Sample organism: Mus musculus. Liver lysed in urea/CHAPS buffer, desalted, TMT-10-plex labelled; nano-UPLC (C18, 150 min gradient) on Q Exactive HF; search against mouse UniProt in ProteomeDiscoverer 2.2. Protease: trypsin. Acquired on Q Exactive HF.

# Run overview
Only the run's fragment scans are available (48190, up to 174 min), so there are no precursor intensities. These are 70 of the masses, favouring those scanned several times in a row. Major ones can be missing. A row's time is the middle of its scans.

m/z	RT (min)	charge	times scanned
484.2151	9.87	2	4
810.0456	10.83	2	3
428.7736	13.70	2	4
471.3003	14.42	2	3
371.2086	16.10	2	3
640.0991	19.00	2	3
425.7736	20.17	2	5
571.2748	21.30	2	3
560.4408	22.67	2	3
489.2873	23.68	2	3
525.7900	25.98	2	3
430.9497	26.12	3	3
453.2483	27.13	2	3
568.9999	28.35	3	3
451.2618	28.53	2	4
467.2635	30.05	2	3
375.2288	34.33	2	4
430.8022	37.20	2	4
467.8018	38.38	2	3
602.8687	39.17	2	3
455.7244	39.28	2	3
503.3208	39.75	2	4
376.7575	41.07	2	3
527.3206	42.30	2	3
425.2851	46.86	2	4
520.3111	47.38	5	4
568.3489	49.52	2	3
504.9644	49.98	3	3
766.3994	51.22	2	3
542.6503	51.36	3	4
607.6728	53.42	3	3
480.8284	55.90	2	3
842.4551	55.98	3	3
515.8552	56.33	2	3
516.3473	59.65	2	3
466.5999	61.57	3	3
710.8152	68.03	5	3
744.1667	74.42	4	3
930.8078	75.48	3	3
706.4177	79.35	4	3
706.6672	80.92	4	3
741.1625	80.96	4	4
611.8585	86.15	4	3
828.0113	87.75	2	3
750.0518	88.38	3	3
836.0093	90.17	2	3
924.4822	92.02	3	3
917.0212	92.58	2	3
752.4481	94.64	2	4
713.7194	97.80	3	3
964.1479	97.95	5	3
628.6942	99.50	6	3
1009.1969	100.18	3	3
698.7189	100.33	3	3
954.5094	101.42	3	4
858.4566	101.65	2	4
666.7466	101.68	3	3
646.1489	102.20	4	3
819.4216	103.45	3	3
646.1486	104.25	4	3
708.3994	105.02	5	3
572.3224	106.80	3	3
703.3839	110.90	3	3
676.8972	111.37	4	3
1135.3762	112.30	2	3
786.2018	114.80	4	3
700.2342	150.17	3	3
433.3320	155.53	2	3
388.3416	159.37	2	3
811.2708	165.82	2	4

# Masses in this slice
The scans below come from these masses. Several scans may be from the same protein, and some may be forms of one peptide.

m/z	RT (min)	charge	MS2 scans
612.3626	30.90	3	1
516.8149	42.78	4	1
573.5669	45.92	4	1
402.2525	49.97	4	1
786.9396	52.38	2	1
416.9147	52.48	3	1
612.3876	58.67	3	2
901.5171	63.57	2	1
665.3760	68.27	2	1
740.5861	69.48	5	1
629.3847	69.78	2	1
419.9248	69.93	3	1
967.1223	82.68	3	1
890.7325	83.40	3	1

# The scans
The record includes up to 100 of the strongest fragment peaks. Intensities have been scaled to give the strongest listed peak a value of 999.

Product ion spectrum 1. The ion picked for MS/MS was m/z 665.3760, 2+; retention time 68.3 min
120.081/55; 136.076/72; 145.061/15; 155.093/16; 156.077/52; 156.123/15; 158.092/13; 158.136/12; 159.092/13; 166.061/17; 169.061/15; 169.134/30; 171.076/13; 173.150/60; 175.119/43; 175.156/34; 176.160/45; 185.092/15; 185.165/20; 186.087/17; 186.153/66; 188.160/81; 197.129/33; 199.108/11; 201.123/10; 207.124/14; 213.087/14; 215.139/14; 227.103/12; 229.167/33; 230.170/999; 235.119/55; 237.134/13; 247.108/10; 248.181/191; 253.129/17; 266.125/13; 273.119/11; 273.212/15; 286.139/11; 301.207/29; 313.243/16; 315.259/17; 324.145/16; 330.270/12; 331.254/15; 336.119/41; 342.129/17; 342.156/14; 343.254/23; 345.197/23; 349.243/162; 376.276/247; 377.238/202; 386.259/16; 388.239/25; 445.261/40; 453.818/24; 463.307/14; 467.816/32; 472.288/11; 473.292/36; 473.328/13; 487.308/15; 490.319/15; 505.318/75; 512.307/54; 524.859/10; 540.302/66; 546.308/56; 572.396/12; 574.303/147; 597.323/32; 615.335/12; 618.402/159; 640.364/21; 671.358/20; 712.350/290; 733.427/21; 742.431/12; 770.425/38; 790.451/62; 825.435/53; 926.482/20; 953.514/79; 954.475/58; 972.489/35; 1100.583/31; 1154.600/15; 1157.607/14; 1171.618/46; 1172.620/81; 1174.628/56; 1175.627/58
Peak assignments:
| m/z | ion |
|---|---|
| 376.276 | y1 +K(+229.16) |
| 505.318 | y2 +E |
| 618.402 | y3 +L |
| 733.427 | y4 +D |
| 790.451 | y5 +G |
| 953.514 | y6 +Y |
| 377.238 | b1 +(+229.16)-F |
| 540.302 | b2 +Y |
| 597.323 | b3 +G |
| 712.350 | b4 +D |
| 825.435 | b5 +L |
| 954.475 | b6 +E |
| 487.308 | y2-H2O |
| 349.243 | a1 |
| 512.307 | a2 |
| 926.482 | a6 |
| 286.139 | int(GDL) |
| 336.119 | int(YGD) |
| 120.081 | immonium F |
| 136.076 | immonium Y |
| 230.170 | intact tag |
Peptide: (+229.16)-FYGDLEK(+229.16) [99%]

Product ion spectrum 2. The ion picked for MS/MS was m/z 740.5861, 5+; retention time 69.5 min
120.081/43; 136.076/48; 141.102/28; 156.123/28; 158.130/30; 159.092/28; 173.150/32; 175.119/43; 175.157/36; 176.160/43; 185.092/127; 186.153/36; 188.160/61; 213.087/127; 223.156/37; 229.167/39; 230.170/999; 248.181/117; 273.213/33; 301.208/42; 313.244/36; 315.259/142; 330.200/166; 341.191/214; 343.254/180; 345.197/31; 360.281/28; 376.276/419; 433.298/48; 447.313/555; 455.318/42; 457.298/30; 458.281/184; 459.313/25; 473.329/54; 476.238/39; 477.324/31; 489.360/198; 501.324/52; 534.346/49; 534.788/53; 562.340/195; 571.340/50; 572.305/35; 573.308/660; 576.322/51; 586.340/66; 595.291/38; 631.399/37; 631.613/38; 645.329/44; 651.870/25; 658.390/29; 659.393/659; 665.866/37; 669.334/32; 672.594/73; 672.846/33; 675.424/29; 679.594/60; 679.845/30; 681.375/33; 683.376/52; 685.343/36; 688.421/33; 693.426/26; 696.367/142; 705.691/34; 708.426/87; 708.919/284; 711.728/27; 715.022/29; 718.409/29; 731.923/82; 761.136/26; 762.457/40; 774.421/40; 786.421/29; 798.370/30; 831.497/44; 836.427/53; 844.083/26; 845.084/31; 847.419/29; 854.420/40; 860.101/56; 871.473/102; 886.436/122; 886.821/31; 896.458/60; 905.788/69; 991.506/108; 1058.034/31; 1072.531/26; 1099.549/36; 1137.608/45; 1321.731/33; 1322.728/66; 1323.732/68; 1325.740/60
Peak assignments:
| m/z | ion |
|---|---|
| 376.276 | y1 +K(+229.16) |
| 447.313 | y2 +A |
| 562.340 | y3 +D |
| 659.393 | y4 +P |
| 330.200 | y4++ |
| 774.421 | y5 +D |
| 871.473 | y6 +P |
| 685.343 | y10++ |
| 576.322 | y11+++ +K(+229.16) |
| 343.254 | b1 +(+229.16)-I |
| 458.281 | b2 +D |
| 573.308 | b3 +D |
| 886.436 | b6 +PTD |
| 665.866 | b8++ +SK(+229.16) |
| 836.427 | b11++ +PED |
| 860.101 | b16+++ |
| 905.788 | b17+++ +H |
| 315.259 | a1 |
| 185.092 | int(DP-CO) |
| 213.087 | int(DP) |
| 455.318 | int(K(+229.16)P) |
| 159.092 | immonium W |
| 230.170 | intact tag |
Peptide: (+229.16)-IDDPTDSK(+229.16)PEDWDK(+229.16)PEHIPDPDAK(+229.16), carrying a sodium ion in place of a proton (+21.982 Da) at an undetermined site [90%]

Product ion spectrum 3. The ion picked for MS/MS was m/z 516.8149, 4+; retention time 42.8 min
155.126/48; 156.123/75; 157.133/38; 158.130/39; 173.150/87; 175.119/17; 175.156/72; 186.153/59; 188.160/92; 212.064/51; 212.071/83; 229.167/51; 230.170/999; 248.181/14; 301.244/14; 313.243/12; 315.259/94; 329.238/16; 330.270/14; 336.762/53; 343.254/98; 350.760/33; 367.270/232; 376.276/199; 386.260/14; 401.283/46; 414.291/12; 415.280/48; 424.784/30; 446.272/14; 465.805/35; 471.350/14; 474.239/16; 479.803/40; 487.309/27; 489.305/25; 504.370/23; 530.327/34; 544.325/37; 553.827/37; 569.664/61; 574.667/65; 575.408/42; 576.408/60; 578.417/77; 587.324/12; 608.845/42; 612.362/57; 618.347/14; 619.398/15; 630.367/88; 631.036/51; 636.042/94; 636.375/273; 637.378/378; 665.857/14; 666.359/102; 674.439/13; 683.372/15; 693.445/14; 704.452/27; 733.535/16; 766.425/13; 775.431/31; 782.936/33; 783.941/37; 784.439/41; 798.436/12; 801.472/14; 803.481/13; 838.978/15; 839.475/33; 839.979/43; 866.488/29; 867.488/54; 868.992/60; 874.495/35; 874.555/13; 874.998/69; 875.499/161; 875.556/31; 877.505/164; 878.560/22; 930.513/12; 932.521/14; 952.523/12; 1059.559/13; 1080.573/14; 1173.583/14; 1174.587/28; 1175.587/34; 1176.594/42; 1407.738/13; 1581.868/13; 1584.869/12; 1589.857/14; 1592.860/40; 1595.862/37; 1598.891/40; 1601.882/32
Peak assignments:
| m/z | ion |
|---|---|
| 376.276 | y1 +K(+229.16) |
| 733.535 | y2 +K(+229.16) |
| 367.270 | y2++ |
| 424.784 | y3++ +D |
| 489.305 | y4++ +E |
| 553.827 | y5++ +E |
| 618.347 | y6++ +E |
| 574.667 | y8+++ +K(+229.16)E |
| 343.254 | b1 +(+229.16)-L |
| 350.760 | b2++ +K(+229.16) |
| 415.280 | b3++ +E |
| 479.803 | b4++ +E |
| 544.325 | b5++ +E |
| 608.845 | b6++ +E |
| 666.359 | b7++ +D |
| 315.259 | a1 |
| 230.170 | intact tag |
Peptide: (+229.16)-LK(+229.16)EEEEDK(+229.16)K(+229.16) [99%]

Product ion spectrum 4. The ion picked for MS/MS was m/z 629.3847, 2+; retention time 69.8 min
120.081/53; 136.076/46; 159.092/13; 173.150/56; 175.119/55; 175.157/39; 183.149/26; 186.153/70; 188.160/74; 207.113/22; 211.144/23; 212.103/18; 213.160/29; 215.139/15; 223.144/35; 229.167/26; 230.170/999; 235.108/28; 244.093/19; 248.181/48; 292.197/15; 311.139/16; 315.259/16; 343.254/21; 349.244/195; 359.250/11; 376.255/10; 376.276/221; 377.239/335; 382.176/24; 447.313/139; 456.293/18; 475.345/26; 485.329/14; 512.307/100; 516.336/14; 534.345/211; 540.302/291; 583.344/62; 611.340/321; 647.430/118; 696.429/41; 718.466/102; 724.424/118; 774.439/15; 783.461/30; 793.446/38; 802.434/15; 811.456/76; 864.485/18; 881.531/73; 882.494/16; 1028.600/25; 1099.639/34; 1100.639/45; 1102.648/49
Peak assignments:
| m/z | ion |
|---|---|
| 376.276 | y1 +K(+229.16) |
| 447.313 | y2 +A |
| 534.345 | y3 +S |
| 647.430 | y4 +L |
| 718.466 | y5 +A |
| 881.531 | y6 +Y |
| 377.239 | b1 +(+229.16)-F |
| 540.302 | b2 +Y |
| 611.340 | b3 +A |
| 724.424 | b4 +L |
| 811.456 | b5 +S |
| 882.494 | b6 +A |
| 359.250 | y1-NH3 |
| 516.336 | y3-H2O |
| 793.446 | b5-H2O |
| 864.485 | b6-H2O |
| 349.244 | a1 |
| 512.307 | a2 |
| 583.344 | a3 |
| 696.429 | a4 |
| 783.461 | a5 |
| 207.113 | int(YA-CO) |
| 235.108 | int(YA) |
| 120.081 | immonium F |
| 136.076 | immonium Y |
| 230.170 | intact tag |
Peptide: (+229.16)-FYALSAK(+229.16) [99%]

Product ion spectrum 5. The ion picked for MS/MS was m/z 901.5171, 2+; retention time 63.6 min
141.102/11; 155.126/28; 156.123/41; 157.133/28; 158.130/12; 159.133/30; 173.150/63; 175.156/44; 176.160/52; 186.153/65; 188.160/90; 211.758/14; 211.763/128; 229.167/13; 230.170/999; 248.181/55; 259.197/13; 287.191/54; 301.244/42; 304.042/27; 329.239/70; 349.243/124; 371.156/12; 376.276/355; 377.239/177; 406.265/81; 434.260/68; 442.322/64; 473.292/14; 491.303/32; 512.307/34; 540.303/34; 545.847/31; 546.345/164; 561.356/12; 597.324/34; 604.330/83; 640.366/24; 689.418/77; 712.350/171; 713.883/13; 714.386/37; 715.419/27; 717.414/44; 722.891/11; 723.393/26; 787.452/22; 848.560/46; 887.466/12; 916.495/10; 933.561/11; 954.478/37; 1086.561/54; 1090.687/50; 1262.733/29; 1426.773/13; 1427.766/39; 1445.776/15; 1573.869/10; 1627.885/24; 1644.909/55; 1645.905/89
Against scan 1, the neutral mass is about 472.28 Da heavier. Shared peaks include scan 1's b1, b2, b3, b4, b6 and y1. Shifted by that mass: scan 1's y3 to 1090.687 (y5 here), y5 to 1262.733 (y7 here).
Peak assignments:
| m/z | ion |
|---|---|
| 376.276 | y1 +K(+229.16) |
| 491.303 | y2 +D |
| 848.560 | y3 +K(+229.16) |
| 1090.687 | y5 +LE |
| 545.847 | y5++ |
| 1262.733 | y7 +GD |
| 377.239 | b1 +(+229.16)-F |
| 540.303 | b2 +Y |
| 597.324 | b3 +G |
| 712.350 | b4 +D |
| 954.478 | b6 +LE |
| 1426.773 | b8 +K(+229.16)D |
| 713.883 | b8++ |
| 473.292 | y2-H2O |
| 349.243 | a1 |
| 512.307 | a2 |
| 715.419 | int(DLEK(+229.16)) |
| 230.170 | intact tag |
Peptide: (+229.16)-FYGDLEK(+229.16)DK(+229.16) [99%]

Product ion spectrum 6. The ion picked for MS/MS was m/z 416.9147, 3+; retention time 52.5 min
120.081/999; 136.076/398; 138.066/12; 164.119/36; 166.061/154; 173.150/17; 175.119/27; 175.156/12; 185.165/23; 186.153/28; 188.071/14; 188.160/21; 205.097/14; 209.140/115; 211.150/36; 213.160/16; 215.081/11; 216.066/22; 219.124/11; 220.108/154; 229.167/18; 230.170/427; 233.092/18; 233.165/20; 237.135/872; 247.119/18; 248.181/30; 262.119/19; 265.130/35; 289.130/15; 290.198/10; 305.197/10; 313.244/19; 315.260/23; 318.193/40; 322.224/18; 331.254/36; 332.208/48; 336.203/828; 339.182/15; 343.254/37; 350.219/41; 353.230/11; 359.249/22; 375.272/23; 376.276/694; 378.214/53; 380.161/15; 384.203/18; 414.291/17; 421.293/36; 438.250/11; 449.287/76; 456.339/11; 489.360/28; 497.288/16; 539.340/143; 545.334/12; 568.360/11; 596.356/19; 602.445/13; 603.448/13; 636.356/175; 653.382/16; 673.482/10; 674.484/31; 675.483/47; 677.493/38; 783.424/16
Peak assignments:
| m/z | ion |
|---|---|
| 376.276 | y1 +K(+229.16) |
| 539.340 | y2 +Y |
| 653.382 | y3 +N |
| 237.135 | b2 +VH |
| 336.203 | b3 +V |
| 449.287 | b4 +I |
| 596.356 | b5 +F |
| 359.249 | y1-NH3 |
| 636.356 | y3-NH3 |
| 783.424 | y4-NH3 |
| 219.124 | b2-H2O |
| 318.193 | b3-H2O |
| 209.140 | a2 |
| 421.293 | a4 |
| 568.360 | a5 |
| 185.165 | int(VI-CO) |
| 213.160 | int(VI) |
| 262.119 | int(FN) |
| 350.219 | int(HVI) |
| 497.288 | int(HVIF) |
| 120.081 | immonium F |
| 136.076 | immonium Y |
| 230.170 | intact tag |
Peptide: VHVIFNYK(+229.16) [99%]

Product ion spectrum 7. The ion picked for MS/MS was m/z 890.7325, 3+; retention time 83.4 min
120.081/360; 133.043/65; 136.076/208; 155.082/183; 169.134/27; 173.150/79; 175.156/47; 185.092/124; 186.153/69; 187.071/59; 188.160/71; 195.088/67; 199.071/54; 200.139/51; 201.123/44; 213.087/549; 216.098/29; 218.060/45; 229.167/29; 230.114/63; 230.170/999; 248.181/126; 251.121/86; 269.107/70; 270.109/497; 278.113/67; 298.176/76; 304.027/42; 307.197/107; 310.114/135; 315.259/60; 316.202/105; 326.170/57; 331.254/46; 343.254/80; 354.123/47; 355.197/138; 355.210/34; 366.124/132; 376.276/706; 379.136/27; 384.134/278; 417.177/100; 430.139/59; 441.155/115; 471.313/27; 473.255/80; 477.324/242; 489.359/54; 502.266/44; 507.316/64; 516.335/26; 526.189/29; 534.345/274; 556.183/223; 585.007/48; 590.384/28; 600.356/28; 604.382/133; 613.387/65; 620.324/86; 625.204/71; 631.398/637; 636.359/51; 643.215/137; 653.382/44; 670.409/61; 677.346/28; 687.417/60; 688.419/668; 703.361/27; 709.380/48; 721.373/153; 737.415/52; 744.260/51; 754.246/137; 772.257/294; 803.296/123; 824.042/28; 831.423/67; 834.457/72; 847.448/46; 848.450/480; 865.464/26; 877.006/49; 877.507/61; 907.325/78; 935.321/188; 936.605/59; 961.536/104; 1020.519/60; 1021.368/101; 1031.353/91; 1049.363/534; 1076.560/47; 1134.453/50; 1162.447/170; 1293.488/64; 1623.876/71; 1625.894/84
Peak assignments:
| m/z | ion |
|---|---|
| 376.276 | y1 +K(+229.16) |
| 477.324 | y2 +T |
| 534.345 | y3 +G |
| 631.398 | y4 +P |
| 316.202 | y4++ |
| 688.419 | y5 +G |
| 848.450 | y6 +C(+57.02) |
| 961.536 | y7 +I |
| 1076.560 | y8 +D |
| 384.134 | b3 +DMH |
| 441.155 | b4 +G |
| 556.183 | b5 +D |
| 643.215 | b6 +S |
| 772.257 | b7 +E |
| 935.321 | b8 +Y |
| 1049.363 | b9 +N |
| 1162.447 | b10 +I |
| 1293.488 | b11 +M |
| 516.335 | y3-H2O |
| 613.387 | y4-H2O |
| 307.197 | y4-H2O++ |
| 670.409 | y5-H2O |
| 831.423 | y6-NH3 |
| 366.124 | b3-H2O |
| 625.204 | b6-H2O |
| 754.246 | b7-H2O |
| 1031.353 | b9-H2O |
| 744.260 | a7 |
| 907.325 | a8 |
| 1021.368 | a9 |
| 1134.453 | a10 |
| 155.082 | int(GP) |
| 185.092 | int(PD-CO) |
| 195.088 | int(HG) |
| 213.087 | int(PD) |
| 218.060 | int(C(+57.02)G) |
| 269.107 | int(MH) |
| 270.109 | int(GPD) |
| 278.113 | int(YN) |
| 310.114 | int(HGD) |
| 326.170 | int(PDI) |
| 417.177 | int(FGPD) |
| 120.081 | immonium F |
| 133.043 | immonium C(cam) |
| 136.076 | immonium Y |
| 230.170 | intact tag |
Peptide: DMHGDSEYNIMFGPDIC(+57.02)GPGTK(+229.16) [99%]

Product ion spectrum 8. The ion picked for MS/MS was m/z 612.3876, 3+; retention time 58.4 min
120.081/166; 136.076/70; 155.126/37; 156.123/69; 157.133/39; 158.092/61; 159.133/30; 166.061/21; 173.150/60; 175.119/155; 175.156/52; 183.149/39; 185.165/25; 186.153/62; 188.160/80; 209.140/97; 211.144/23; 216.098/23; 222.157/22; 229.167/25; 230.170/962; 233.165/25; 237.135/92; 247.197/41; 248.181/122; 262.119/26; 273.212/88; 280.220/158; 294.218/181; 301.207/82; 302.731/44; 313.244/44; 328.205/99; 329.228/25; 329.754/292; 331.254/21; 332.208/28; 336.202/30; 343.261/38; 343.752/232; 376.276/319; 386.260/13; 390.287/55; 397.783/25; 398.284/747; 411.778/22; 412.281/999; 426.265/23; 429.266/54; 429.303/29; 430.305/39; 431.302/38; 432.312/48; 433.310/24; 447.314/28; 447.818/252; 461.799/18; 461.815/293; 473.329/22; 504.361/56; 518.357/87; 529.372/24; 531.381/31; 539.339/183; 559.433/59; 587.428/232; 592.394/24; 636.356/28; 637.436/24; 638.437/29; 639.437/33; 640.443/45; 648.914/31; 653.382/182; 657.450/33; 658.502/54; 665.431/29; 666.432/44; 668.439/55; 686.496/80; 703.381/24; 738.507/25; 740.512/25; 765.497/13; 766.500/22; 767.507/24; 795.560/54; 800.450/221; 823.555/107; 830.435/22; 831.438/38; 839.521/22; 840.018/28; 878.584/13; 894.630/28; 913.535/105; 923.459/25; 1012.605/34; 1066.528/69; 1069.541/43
Against scan 6, the neutral mass is about 586.42 Da heavier. Recurring here: that scan's y1, y2 and y3. Shifted by that mass: that scan's b2 to 823.555 (b3 here).
Peak assignments:
| m/z | ion |
|---|---|
| 376.276 | y1 +K(+229.16) |
| 539.339 | y2 +Y |
| 653.382 | y3 +N |
| 800.450 | y4 +F |
| 913.535 | y5 +I |
| 1012.605 | y6 +V |
| 587.428 | b1 +(+229.16)-K(+229.16) |
| 294.218 | b1++ |
| 686.496 | b2 +V |
| 343.752 | b2++ |
| 823.555 | b3 +H |
| 412.281 | b3++ |
| 461.815 | b4++ +V |
| 518.357 | b5++ +I |
| 648.914 | b7++ +FN |
| 636.356 | y3-NH3 |
| 559.433 | a1 |
| 658.502 | a2 |
| 795.560 | a3 |
| 209.140 | int(VH-CO) |
| 237.135 | int(VH) |
| 262.119 | int(FN) |
| 336.202 | int(VHV) |
| 120.081 | immonium F |
| 136.076 | immonium Y |
| 230.170 | intact tag |
Peptide: (+229.16)-K(+229.16)VHVIFNYK(+229.16) [99%]

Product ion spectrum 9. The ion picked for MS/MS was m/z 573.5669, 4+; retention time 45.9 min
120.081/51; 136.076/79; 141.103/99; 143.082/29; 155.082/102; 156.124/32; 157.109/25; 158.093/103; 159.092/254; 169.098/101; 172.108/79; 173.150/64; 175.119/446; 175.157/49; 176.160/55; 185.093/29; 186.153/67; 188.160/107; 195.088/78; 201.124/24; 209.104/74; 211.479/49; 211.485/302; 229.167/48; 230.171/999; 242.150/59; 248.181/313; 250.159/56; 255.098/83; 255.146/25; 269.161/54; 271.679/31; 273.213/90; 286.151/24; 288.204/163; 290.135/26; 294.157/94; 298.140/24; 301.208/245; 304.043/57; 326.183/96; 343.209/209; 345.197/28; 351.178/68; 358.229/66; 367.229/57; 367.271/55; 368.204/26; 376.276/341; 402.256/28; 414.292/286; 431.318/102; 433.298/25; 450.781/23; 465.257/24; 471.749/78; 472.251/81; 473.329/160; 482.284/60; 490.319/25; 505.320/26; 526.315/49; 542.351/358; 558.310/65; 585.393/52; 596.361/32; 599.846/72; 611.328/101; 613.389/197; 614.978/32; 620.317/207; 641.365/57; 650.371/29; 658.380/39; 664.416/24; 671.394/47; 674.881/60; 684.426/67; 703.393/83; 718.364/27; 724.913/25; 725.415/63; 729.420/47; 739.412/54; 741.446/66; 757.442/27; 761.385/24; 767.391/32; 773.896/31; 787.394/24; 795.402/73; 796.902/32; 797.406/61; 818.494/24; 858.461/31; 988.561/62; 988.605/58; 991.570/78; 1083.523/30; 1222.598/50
Peak assignments:
| m/z | ion |
|---|---|
| 175.119 | y1 +R |
| 343.209 | y3 +PA |
| 172.108 | y3++ |
| 250.159 | y4++ +R |
| 471.749 | y8++ |
| 620.317 | y11++ +PAE |
| 301.208 | b1 +(+229.16)-A |
| 414.292 | b2 +L |
| 542.351 | b3 +Q |
| 613.389 | b4 +A |
| 684.426 | b5 +A |
| 741.446 | b6 +G |
| 526.315 | b9++ +PGR |
| 674.881 | b12++ +PAE |
| 703.393 | b13++ +G |
| 157.109 | y1-H2O |
| 158.093 | y1-NH3 |
| 326.183 | y3-NH3 |
| 482.284 | y4-NH3 |
| 611.328 | y5-NH3 |
| 797.406 | y6-NH3 |
| 1222.598 | y11-NH3 |
| 718.364 | y13-NH3++ |
| 795.402 | y15-NH3++ |
| 596.361 | b4-NH3 |
| 273.213 | a1 |
| 585.393 | a4 |
| 298.140 | int(PAE) |
| 368.204 | int(GPGR) |
| 159.092 | immonium W |
| 230.171 | intact tag |
| 472.251 | y8++ M+1 |
Peptide: (+229.16)-ALQAAGPGRPAEGAWERPAR selected as M+1 [99%]

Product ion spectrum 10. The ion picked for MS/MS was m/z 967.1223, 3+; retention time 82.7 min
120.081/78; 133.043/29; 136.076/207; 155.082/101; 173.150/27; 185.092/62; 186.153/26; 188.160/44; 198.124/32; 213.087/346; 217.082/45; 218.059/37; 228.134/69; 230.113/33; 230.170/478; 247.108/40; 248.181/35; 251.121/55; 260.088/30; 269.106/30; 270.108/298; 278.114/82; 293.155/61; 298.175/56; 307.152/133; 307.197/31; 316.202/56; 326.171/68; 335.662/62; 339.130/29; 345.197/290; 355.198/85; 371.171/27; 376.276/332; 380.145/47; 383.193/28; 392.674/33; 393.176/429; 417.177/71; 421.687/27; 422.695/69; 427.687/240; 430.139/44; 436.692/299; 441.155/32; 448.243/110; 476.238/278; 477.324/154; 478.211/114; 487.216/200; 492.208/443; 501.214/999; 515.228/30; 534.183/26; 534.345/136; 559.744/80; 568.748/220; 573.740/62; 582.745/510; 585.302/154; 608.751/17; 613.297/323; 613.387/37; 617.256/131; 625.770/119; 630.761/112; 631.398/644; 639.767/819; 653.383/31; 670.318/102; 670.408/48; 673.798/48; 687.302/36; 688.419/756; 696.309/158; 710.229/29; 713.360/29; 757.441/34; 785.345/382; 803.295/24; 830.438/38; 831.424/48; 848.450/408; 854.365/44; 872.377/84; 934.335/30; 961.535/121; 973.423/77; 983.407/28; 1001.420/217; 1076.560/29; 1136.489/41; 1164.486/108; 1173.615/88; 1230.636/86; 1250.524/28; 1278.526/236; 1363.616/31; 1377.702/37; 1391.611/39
Compared with scan 7, this peptide measures about 229.17 Da heavier. The peaks in common include scan 7's y2, y3, y4, y4++, y5, y6, y7 and y8. Shifted by that mass: that scan's b3 to 613.297, b4 to 670.318, b5 to 785.345, b6 to 872.377, b7 to 1001.420.
Peak assignments:
| m/z | ion |
|---|---|
| 376.276 | y1 +K(+229.16) |
| 477.324 | y2 +T |
| 534.345 | y3 +G |
| 631.398 | y4 +P |
| 316.202 | y4++ |
| 688.419 | y5 +G |
| 848.450 | y6 +C(+57.02) |
| 961.535 | y7 +I |
| 1076.560 | y8 +D |
| 1173.615 | y9 +P |
| 1230.636 | y10 +G |
| 1377.702 | y11 +F |
| 345.197 | b1 +(+229.16)-D |
| 476.238 | b2 +M |
| 613.297 | b3 +H |
| 307.152 | b3++ |
| 670.318 | b4 +G |
| 335.662 | b4++ |
| 785.345 | b5 +D |
| 393.176 | b5++ |
| 872.377 | b6 +S |
| 436.692 | b6++ |
| 1001.420 | b7 +E |
| 501.214 | b7++ |
| 1164.486 | b8 +Y |
| 582.745 | b8++ |
| 1278.526 | b9 +N |
| 639.767 | b9++ |
| 1391.611 | b10 +I |
| 696.309 | b10++ |
| 613.387 | y4-H2O |
| 307.197 | y4-H2O++ |
| 670.408 | y5-H2O |
| 830.438 | y6-H2O |
| 831.424 | y6-NH3 |
| 854.365 | b6-H2O |
| 427.687 | b6-H2O++ |
| 983.407 | b7-H2O |
| 492.208 | b7-H2O++ |
| 573.740 | b8-H2O++ |
| 630.761 | b9-H2O++ |
| 687.302 | b10-H2O++ |
| 448.243 | a2 |
| 585.302 | a3 |
| 973.423 | a7 |
| 1136.489 | a8 |
| 1250.524 | a9 |
| 1363.616 | a10 |
| 155.082 | int(GP) |
| 185.092 | int(PD-CO) |
| 213.087 | int(PD) |
| 217.082 | int(SE) |
| 218.059 | int(C(+57.02)G) |
| 228.134 | int(NI) |
| 260.088 | int(GDS) |
| 269.106 | int(MH) |
| 270.108 | int(GPD) |
| 278.114 | int(YN) |
| 326.171 | int(PDI) |
| 380.145 | int(SEY) |
| 383.193 | int(GPDI) |
| 417.177 | int(FGPD) |
| 441.155 | int(MHGD) |
| 120.081 | immonium F |
| 133.043 | immonium C(cam) |
| 136.076 | immonium Y |
| 230.170 | intact tag |
Peptide: (+229.16)-DMHGDSEYNIMFGPDIC(+57.02)GPGTK(+229.16) [99%]

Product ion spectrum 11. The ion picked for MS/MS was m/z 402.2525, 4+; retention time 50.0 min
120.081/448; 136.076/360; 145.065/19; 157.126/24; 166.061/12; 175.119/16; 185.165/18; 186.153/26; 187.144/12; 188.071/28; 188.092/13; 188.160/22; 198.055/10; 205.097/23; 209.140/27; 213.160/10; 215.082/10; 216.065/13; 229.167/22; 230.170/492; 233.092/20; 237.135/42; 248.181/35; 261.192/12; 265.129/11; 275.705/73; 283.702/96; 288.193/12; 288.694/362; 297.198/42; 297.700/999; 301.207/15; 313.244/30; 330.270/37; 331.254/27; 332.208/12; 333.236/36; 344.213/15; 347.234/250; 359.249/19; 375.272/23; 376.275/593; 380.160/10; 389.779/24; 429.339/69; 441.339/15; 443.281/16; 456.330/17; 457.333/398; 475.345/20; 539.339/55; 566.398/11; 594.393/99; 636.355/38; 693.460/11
Compared with scan 8, this peptide measures about 229.16 Da lighter. Shared peaks include scan 8's y1 and y2. Shifted by that mass, divided by the ion's charge: that scan's b2 to 457.333, b3 to 594.393, b3++ to 297.700, b4++ to 347.234.
Peak assignments:
| m/z | ion |
|---|---|
| 376.275 | y1 +K(+229.16) |
| 539.339 | y2 +Y |
| 457.333 | b2 +K(+229.16)V |
| 594.393 | b3 +H |
| 297.700 | b3++ |
| 693.460 | b4 +V |
| 347.234 | b4++ |
| 359.249 | y1-NH3 |
| 636.355 | y3-NH3 |
| 288.694 | b3-H2O++ |
| 330.270 | a1 |
| 429.339 | a2 |
| 566.398 | a3 |
| 185.165 | int(VI-CO) |
| 209.140 | int(VH-CO) |
| 213.160 | int(VI) |
| 237.135 | int(VH) |
| 120.081 | immonium F |
| 136.076 | immonium Y |
| 230.170 | intact tag |
Peptide: K(+229.16)VHVIFNYK(+229.16) [55%]; (+229.16)-KVHVIFNYK(+229.16) [20%]
Localization is not certain.

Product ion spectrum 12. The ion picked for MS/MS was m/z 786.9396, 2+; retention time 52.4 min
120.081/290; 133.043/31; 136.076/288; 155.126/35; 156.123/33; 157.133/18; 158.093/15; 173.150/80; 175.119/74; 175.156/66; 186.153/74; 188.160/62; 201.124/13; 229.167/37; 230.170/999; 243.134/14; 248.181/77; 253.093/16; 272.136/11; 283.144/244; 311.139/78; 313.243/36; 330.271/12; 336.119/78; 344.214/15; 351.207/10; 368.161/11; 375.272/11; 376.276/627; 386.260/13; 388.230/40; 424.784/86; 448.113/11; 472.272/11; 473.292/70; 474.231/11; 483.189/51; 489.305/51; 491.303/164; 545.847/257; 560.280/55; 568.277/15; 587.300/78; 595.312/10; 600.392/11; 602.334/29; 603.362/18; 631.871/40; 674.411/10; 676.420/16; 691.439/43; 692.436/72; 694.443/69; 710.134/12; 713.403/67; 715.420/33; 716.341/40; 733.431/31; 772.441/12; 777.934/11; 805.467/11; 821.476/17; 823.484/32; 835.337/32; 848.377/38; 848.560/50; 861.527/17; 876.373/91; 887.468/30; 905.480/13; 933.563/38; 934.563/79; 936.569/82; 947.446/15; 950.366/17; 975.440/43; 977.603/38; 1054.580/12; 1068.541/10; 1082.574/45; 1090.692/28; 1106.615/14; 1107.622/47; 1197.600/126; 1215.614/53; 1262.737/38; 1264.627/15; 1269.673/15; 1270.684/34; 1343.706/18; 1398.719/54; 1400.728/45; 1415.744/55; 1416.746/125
Relative to scan 5, this peptide measures about 229.15 Da lighter. The peaks in common include that scan's y1, y2, y3, y5, y5++ and y7. Shifted by that mass: that scan's b2 to 311.139, b3 to 368.161, b4 to 483.189, b8 to 1197.600.
Peak assignments:
| m/z | ion |
|---|---|
| 376.276 | y1 +K(+229.16) |
| 491.303 | y2 +D |
| 848.560 | y3 +K(+229.16) |
| 977.603 | y4 +E |
| 489.305 | y4++ |
| 1090.692 | y5 +L |
| 545.847 | y5++ |
| 603.362 | y6++ +D |
| 1262.737 | y7 +G |
| 631.871 | y7++ |
| 713.403 | y8++ +Y |
| 311.139 | b2 +FY |
| 368.161 | b3 +G |
| 483.189 | b4 +D |
| 1082.574 | b7 +LEK(+229.16) |
| 1197.600 | b8 +D |
| 473.292 | y2-H2O |
| 283.144 | a2 |
| 1054.580 | a7 |
| 777.934 | p-H2O++ |
| 243.134 | int(LE) |
| 336.119 | int(YGD) |
| 600.392 | int(LEK(+229.16)) |
| 602.334 | int(EK(+229.16)D) |
| 715.420 | int(DLEK(+229.16)) |
| 120.081 | immonium F |
| 136.076 | immonium Y |
| 230.170 | intact tag |
Peptide: FYGDLEK(+229.16)DK(+229.16) [99%]

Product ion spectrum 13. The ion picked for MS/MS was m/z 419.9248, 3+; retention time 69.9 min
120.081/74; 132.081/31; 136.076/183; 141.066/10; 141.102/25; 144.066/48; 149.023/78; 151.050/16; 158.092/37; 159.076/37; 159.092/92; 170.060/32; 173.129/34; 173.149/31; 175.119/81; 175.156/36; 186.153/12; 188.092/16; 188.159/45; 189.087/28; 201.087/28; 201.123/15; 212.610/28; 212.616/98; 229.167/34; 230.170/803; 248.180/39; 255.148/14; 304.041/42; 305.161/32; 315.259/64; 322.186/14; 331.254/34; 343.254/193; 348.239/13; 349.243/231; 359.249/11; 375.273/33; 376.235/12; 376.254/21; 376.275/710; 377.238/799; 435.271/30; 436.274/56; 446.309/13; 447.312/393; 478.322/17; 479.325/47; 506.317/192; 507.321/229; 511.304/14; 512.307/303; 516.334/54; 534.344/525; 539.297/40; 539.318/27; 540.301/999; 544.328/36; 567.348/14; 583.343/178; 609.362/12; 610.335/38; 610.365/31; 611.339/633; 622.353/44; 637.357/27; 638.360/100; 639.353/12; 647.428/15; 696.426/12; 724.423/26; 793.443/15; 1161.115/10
Same neutral mass as scan 4, at another charge and at about the same time. Recurring here: that scan's b1, b2, b3, b4, y1, y2, y3 and y4.
Peak assignments:
| m/z | ion |
|---|---|
| 376.275 | y1 +K(+229.16) |
| 447.312 | y2 +A |
| 534.344 | y3 +S |
| 647.428 | y4 +L |
| 377.238 | b1 +(+229.16)-F |
| 540.301 | b2 +Y |
| 611.339 | b3 +A |
| 724.423 | b4 +L |
| 359.249 | y1-NH3 |
| 516.334 | y3-H2O |
| 793.443 | b5-H2O |
| 349.243 | a1 |
| 512.307 | a2 |
| 583.343 | a3 |
| 696.426 | a4 |
| 141.066 | int(SA-H2O) |
| 159.076 | int(SA) |
| 173.129 | int(LS-CO) |
| 201.123 | int(LS) |
| 120.081 | immonium F |
| 136.076 | immonium Y |
| 230.170 | intact tag |
Peptide: (+229.16)-FYALSAK(+229.16) [99%]

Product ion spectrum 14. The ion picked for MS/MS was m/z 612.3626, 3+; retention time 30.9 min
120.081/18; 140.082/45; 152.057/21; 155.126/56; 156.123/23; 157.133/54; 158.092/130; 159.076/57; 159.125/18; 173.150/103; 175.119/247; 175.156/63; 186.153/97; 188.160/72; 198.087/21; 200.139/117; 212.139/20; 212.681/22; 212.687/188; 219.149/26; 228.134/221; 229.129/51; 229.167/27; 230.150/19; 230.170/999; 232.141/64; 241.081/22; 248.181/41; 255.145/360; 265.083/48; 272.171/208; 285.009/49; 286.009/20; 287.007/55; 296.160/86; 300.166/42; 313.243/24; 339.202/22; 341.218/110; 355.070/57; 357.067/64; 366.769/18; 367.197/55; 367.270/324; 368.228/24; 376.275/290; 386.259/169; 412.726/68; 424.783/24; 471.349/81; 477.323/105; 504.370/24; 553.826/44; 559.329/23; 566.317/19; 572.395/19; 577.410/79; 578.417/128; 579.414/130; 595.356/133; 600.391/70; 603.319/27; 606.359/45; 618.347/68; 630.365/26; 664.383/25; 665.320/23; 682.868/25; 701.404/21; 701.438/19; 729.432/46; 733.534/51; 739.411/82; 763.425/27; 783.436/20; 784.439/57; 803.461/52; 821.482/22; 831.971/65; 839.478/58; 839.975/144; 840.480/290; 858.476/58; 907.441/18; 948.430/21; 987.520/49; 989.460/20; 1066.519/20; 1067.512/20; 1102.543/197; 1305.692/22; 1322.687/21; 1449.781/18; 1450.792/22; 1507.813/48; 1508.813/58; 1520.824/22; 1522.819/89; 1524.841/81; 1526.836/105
Against scan 3, the neutral mass is about 229.16 Da lighter. Shared peaks include that scan's y1, y2, y2++, y3++, y5++ and y6++.
Peak assignments:
| m/z | ion |
|---|---|
| 376.275 | y1 +K(+229.16) |
| 733.534 | y2 +K(+229.16) |
| 367.270 | y2++ |
| 424.783 | y3++ +D |
| 553.826 | y5++ +EE |
| 618.347 | y6++ +E |
| 682.868 | y7++ +E |
| 471.349 | b2 +LK(+229.16) |
| 600.391 | b3 +E |
| 729.432 | b4 +E |
| 858.476 | b5 +E |
| 987.520 | b6 +E |
| 1102.543 | b7 +D |
| 572.395 | a3 |
| 701.438 | a4 |
| 606.359 | p-H2O+++ |
| 230.170 | intact tag |
Peptide: LK(+229.16)EEEEDK(+229.16)K(+229.16) [99%]

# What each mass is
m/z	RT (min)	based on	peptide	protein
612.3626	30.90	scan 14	LK(+229.16)EEEEDK(+229.16)K(+229.16)	Calr
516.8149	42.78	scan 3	(+229.16)-LK(+229.16)EEEEDK(+229.16)K(+229.16)	Calr
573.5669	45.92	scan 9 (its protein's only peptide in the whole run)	(+229.16)-ALQAAGPGRPAEGAWERPAR selected as M+1	C2orf72-like C-terminal domain-containing protein (B7ZMV2) (rests on one peptide)
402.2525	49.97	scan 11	K(+229.16)VHVIFNYK(+229.16) (uncertain)	Calr, if the peptide is right
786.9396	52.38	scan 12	FYGDLEK(+229.16)DK(+229.16)	Calr
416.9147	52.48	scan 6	VHVIFNYK(+229.16)	Calr
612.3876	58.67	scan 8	(+229.16)-K(+229.16)VHVIFNYK(+229.16)	Calr
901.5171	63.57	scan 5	(+229.16)-FYGDLEK(+229.16)DK(+229.16)	Calr
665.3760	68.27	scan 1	(+229.16)-FYGDLEK(+229.16)	Calr
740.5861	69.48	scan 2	(+229.16)-IDDPTDSK(+229.16)PEDWDK(+229.16)PEHIPDPDAK(+229.16) with a sodium ion in place of a proton (+21.982 Da) (unlocalised)	Calr
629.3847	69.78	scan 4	(+229.16)-FYALSAK(+229.16)	Calr
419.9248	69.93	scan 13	(+229.16)-FYALSAK(+229.16)	Calr
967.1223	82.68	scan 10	(+229.16)-DMHGDSEYNIMFGPDIC(+57.02)GPGTK(+229.16)	Calr
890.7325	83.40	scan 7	DMHGDSEYNIMFGPDIC(+57.02)GPGTK(+229.16)	Calr

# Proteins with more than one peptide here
- Scans 1, 2, 3, 4, 5, 6, 7, 8, 10, 12, 13 and 14: 8 peptides of Calreticulin (Calr, P14211). These scans cover residues 56-64, 74-80, 121-151, 225-248 and 367-375 of its 416 residues. Scan 11 may belong here too.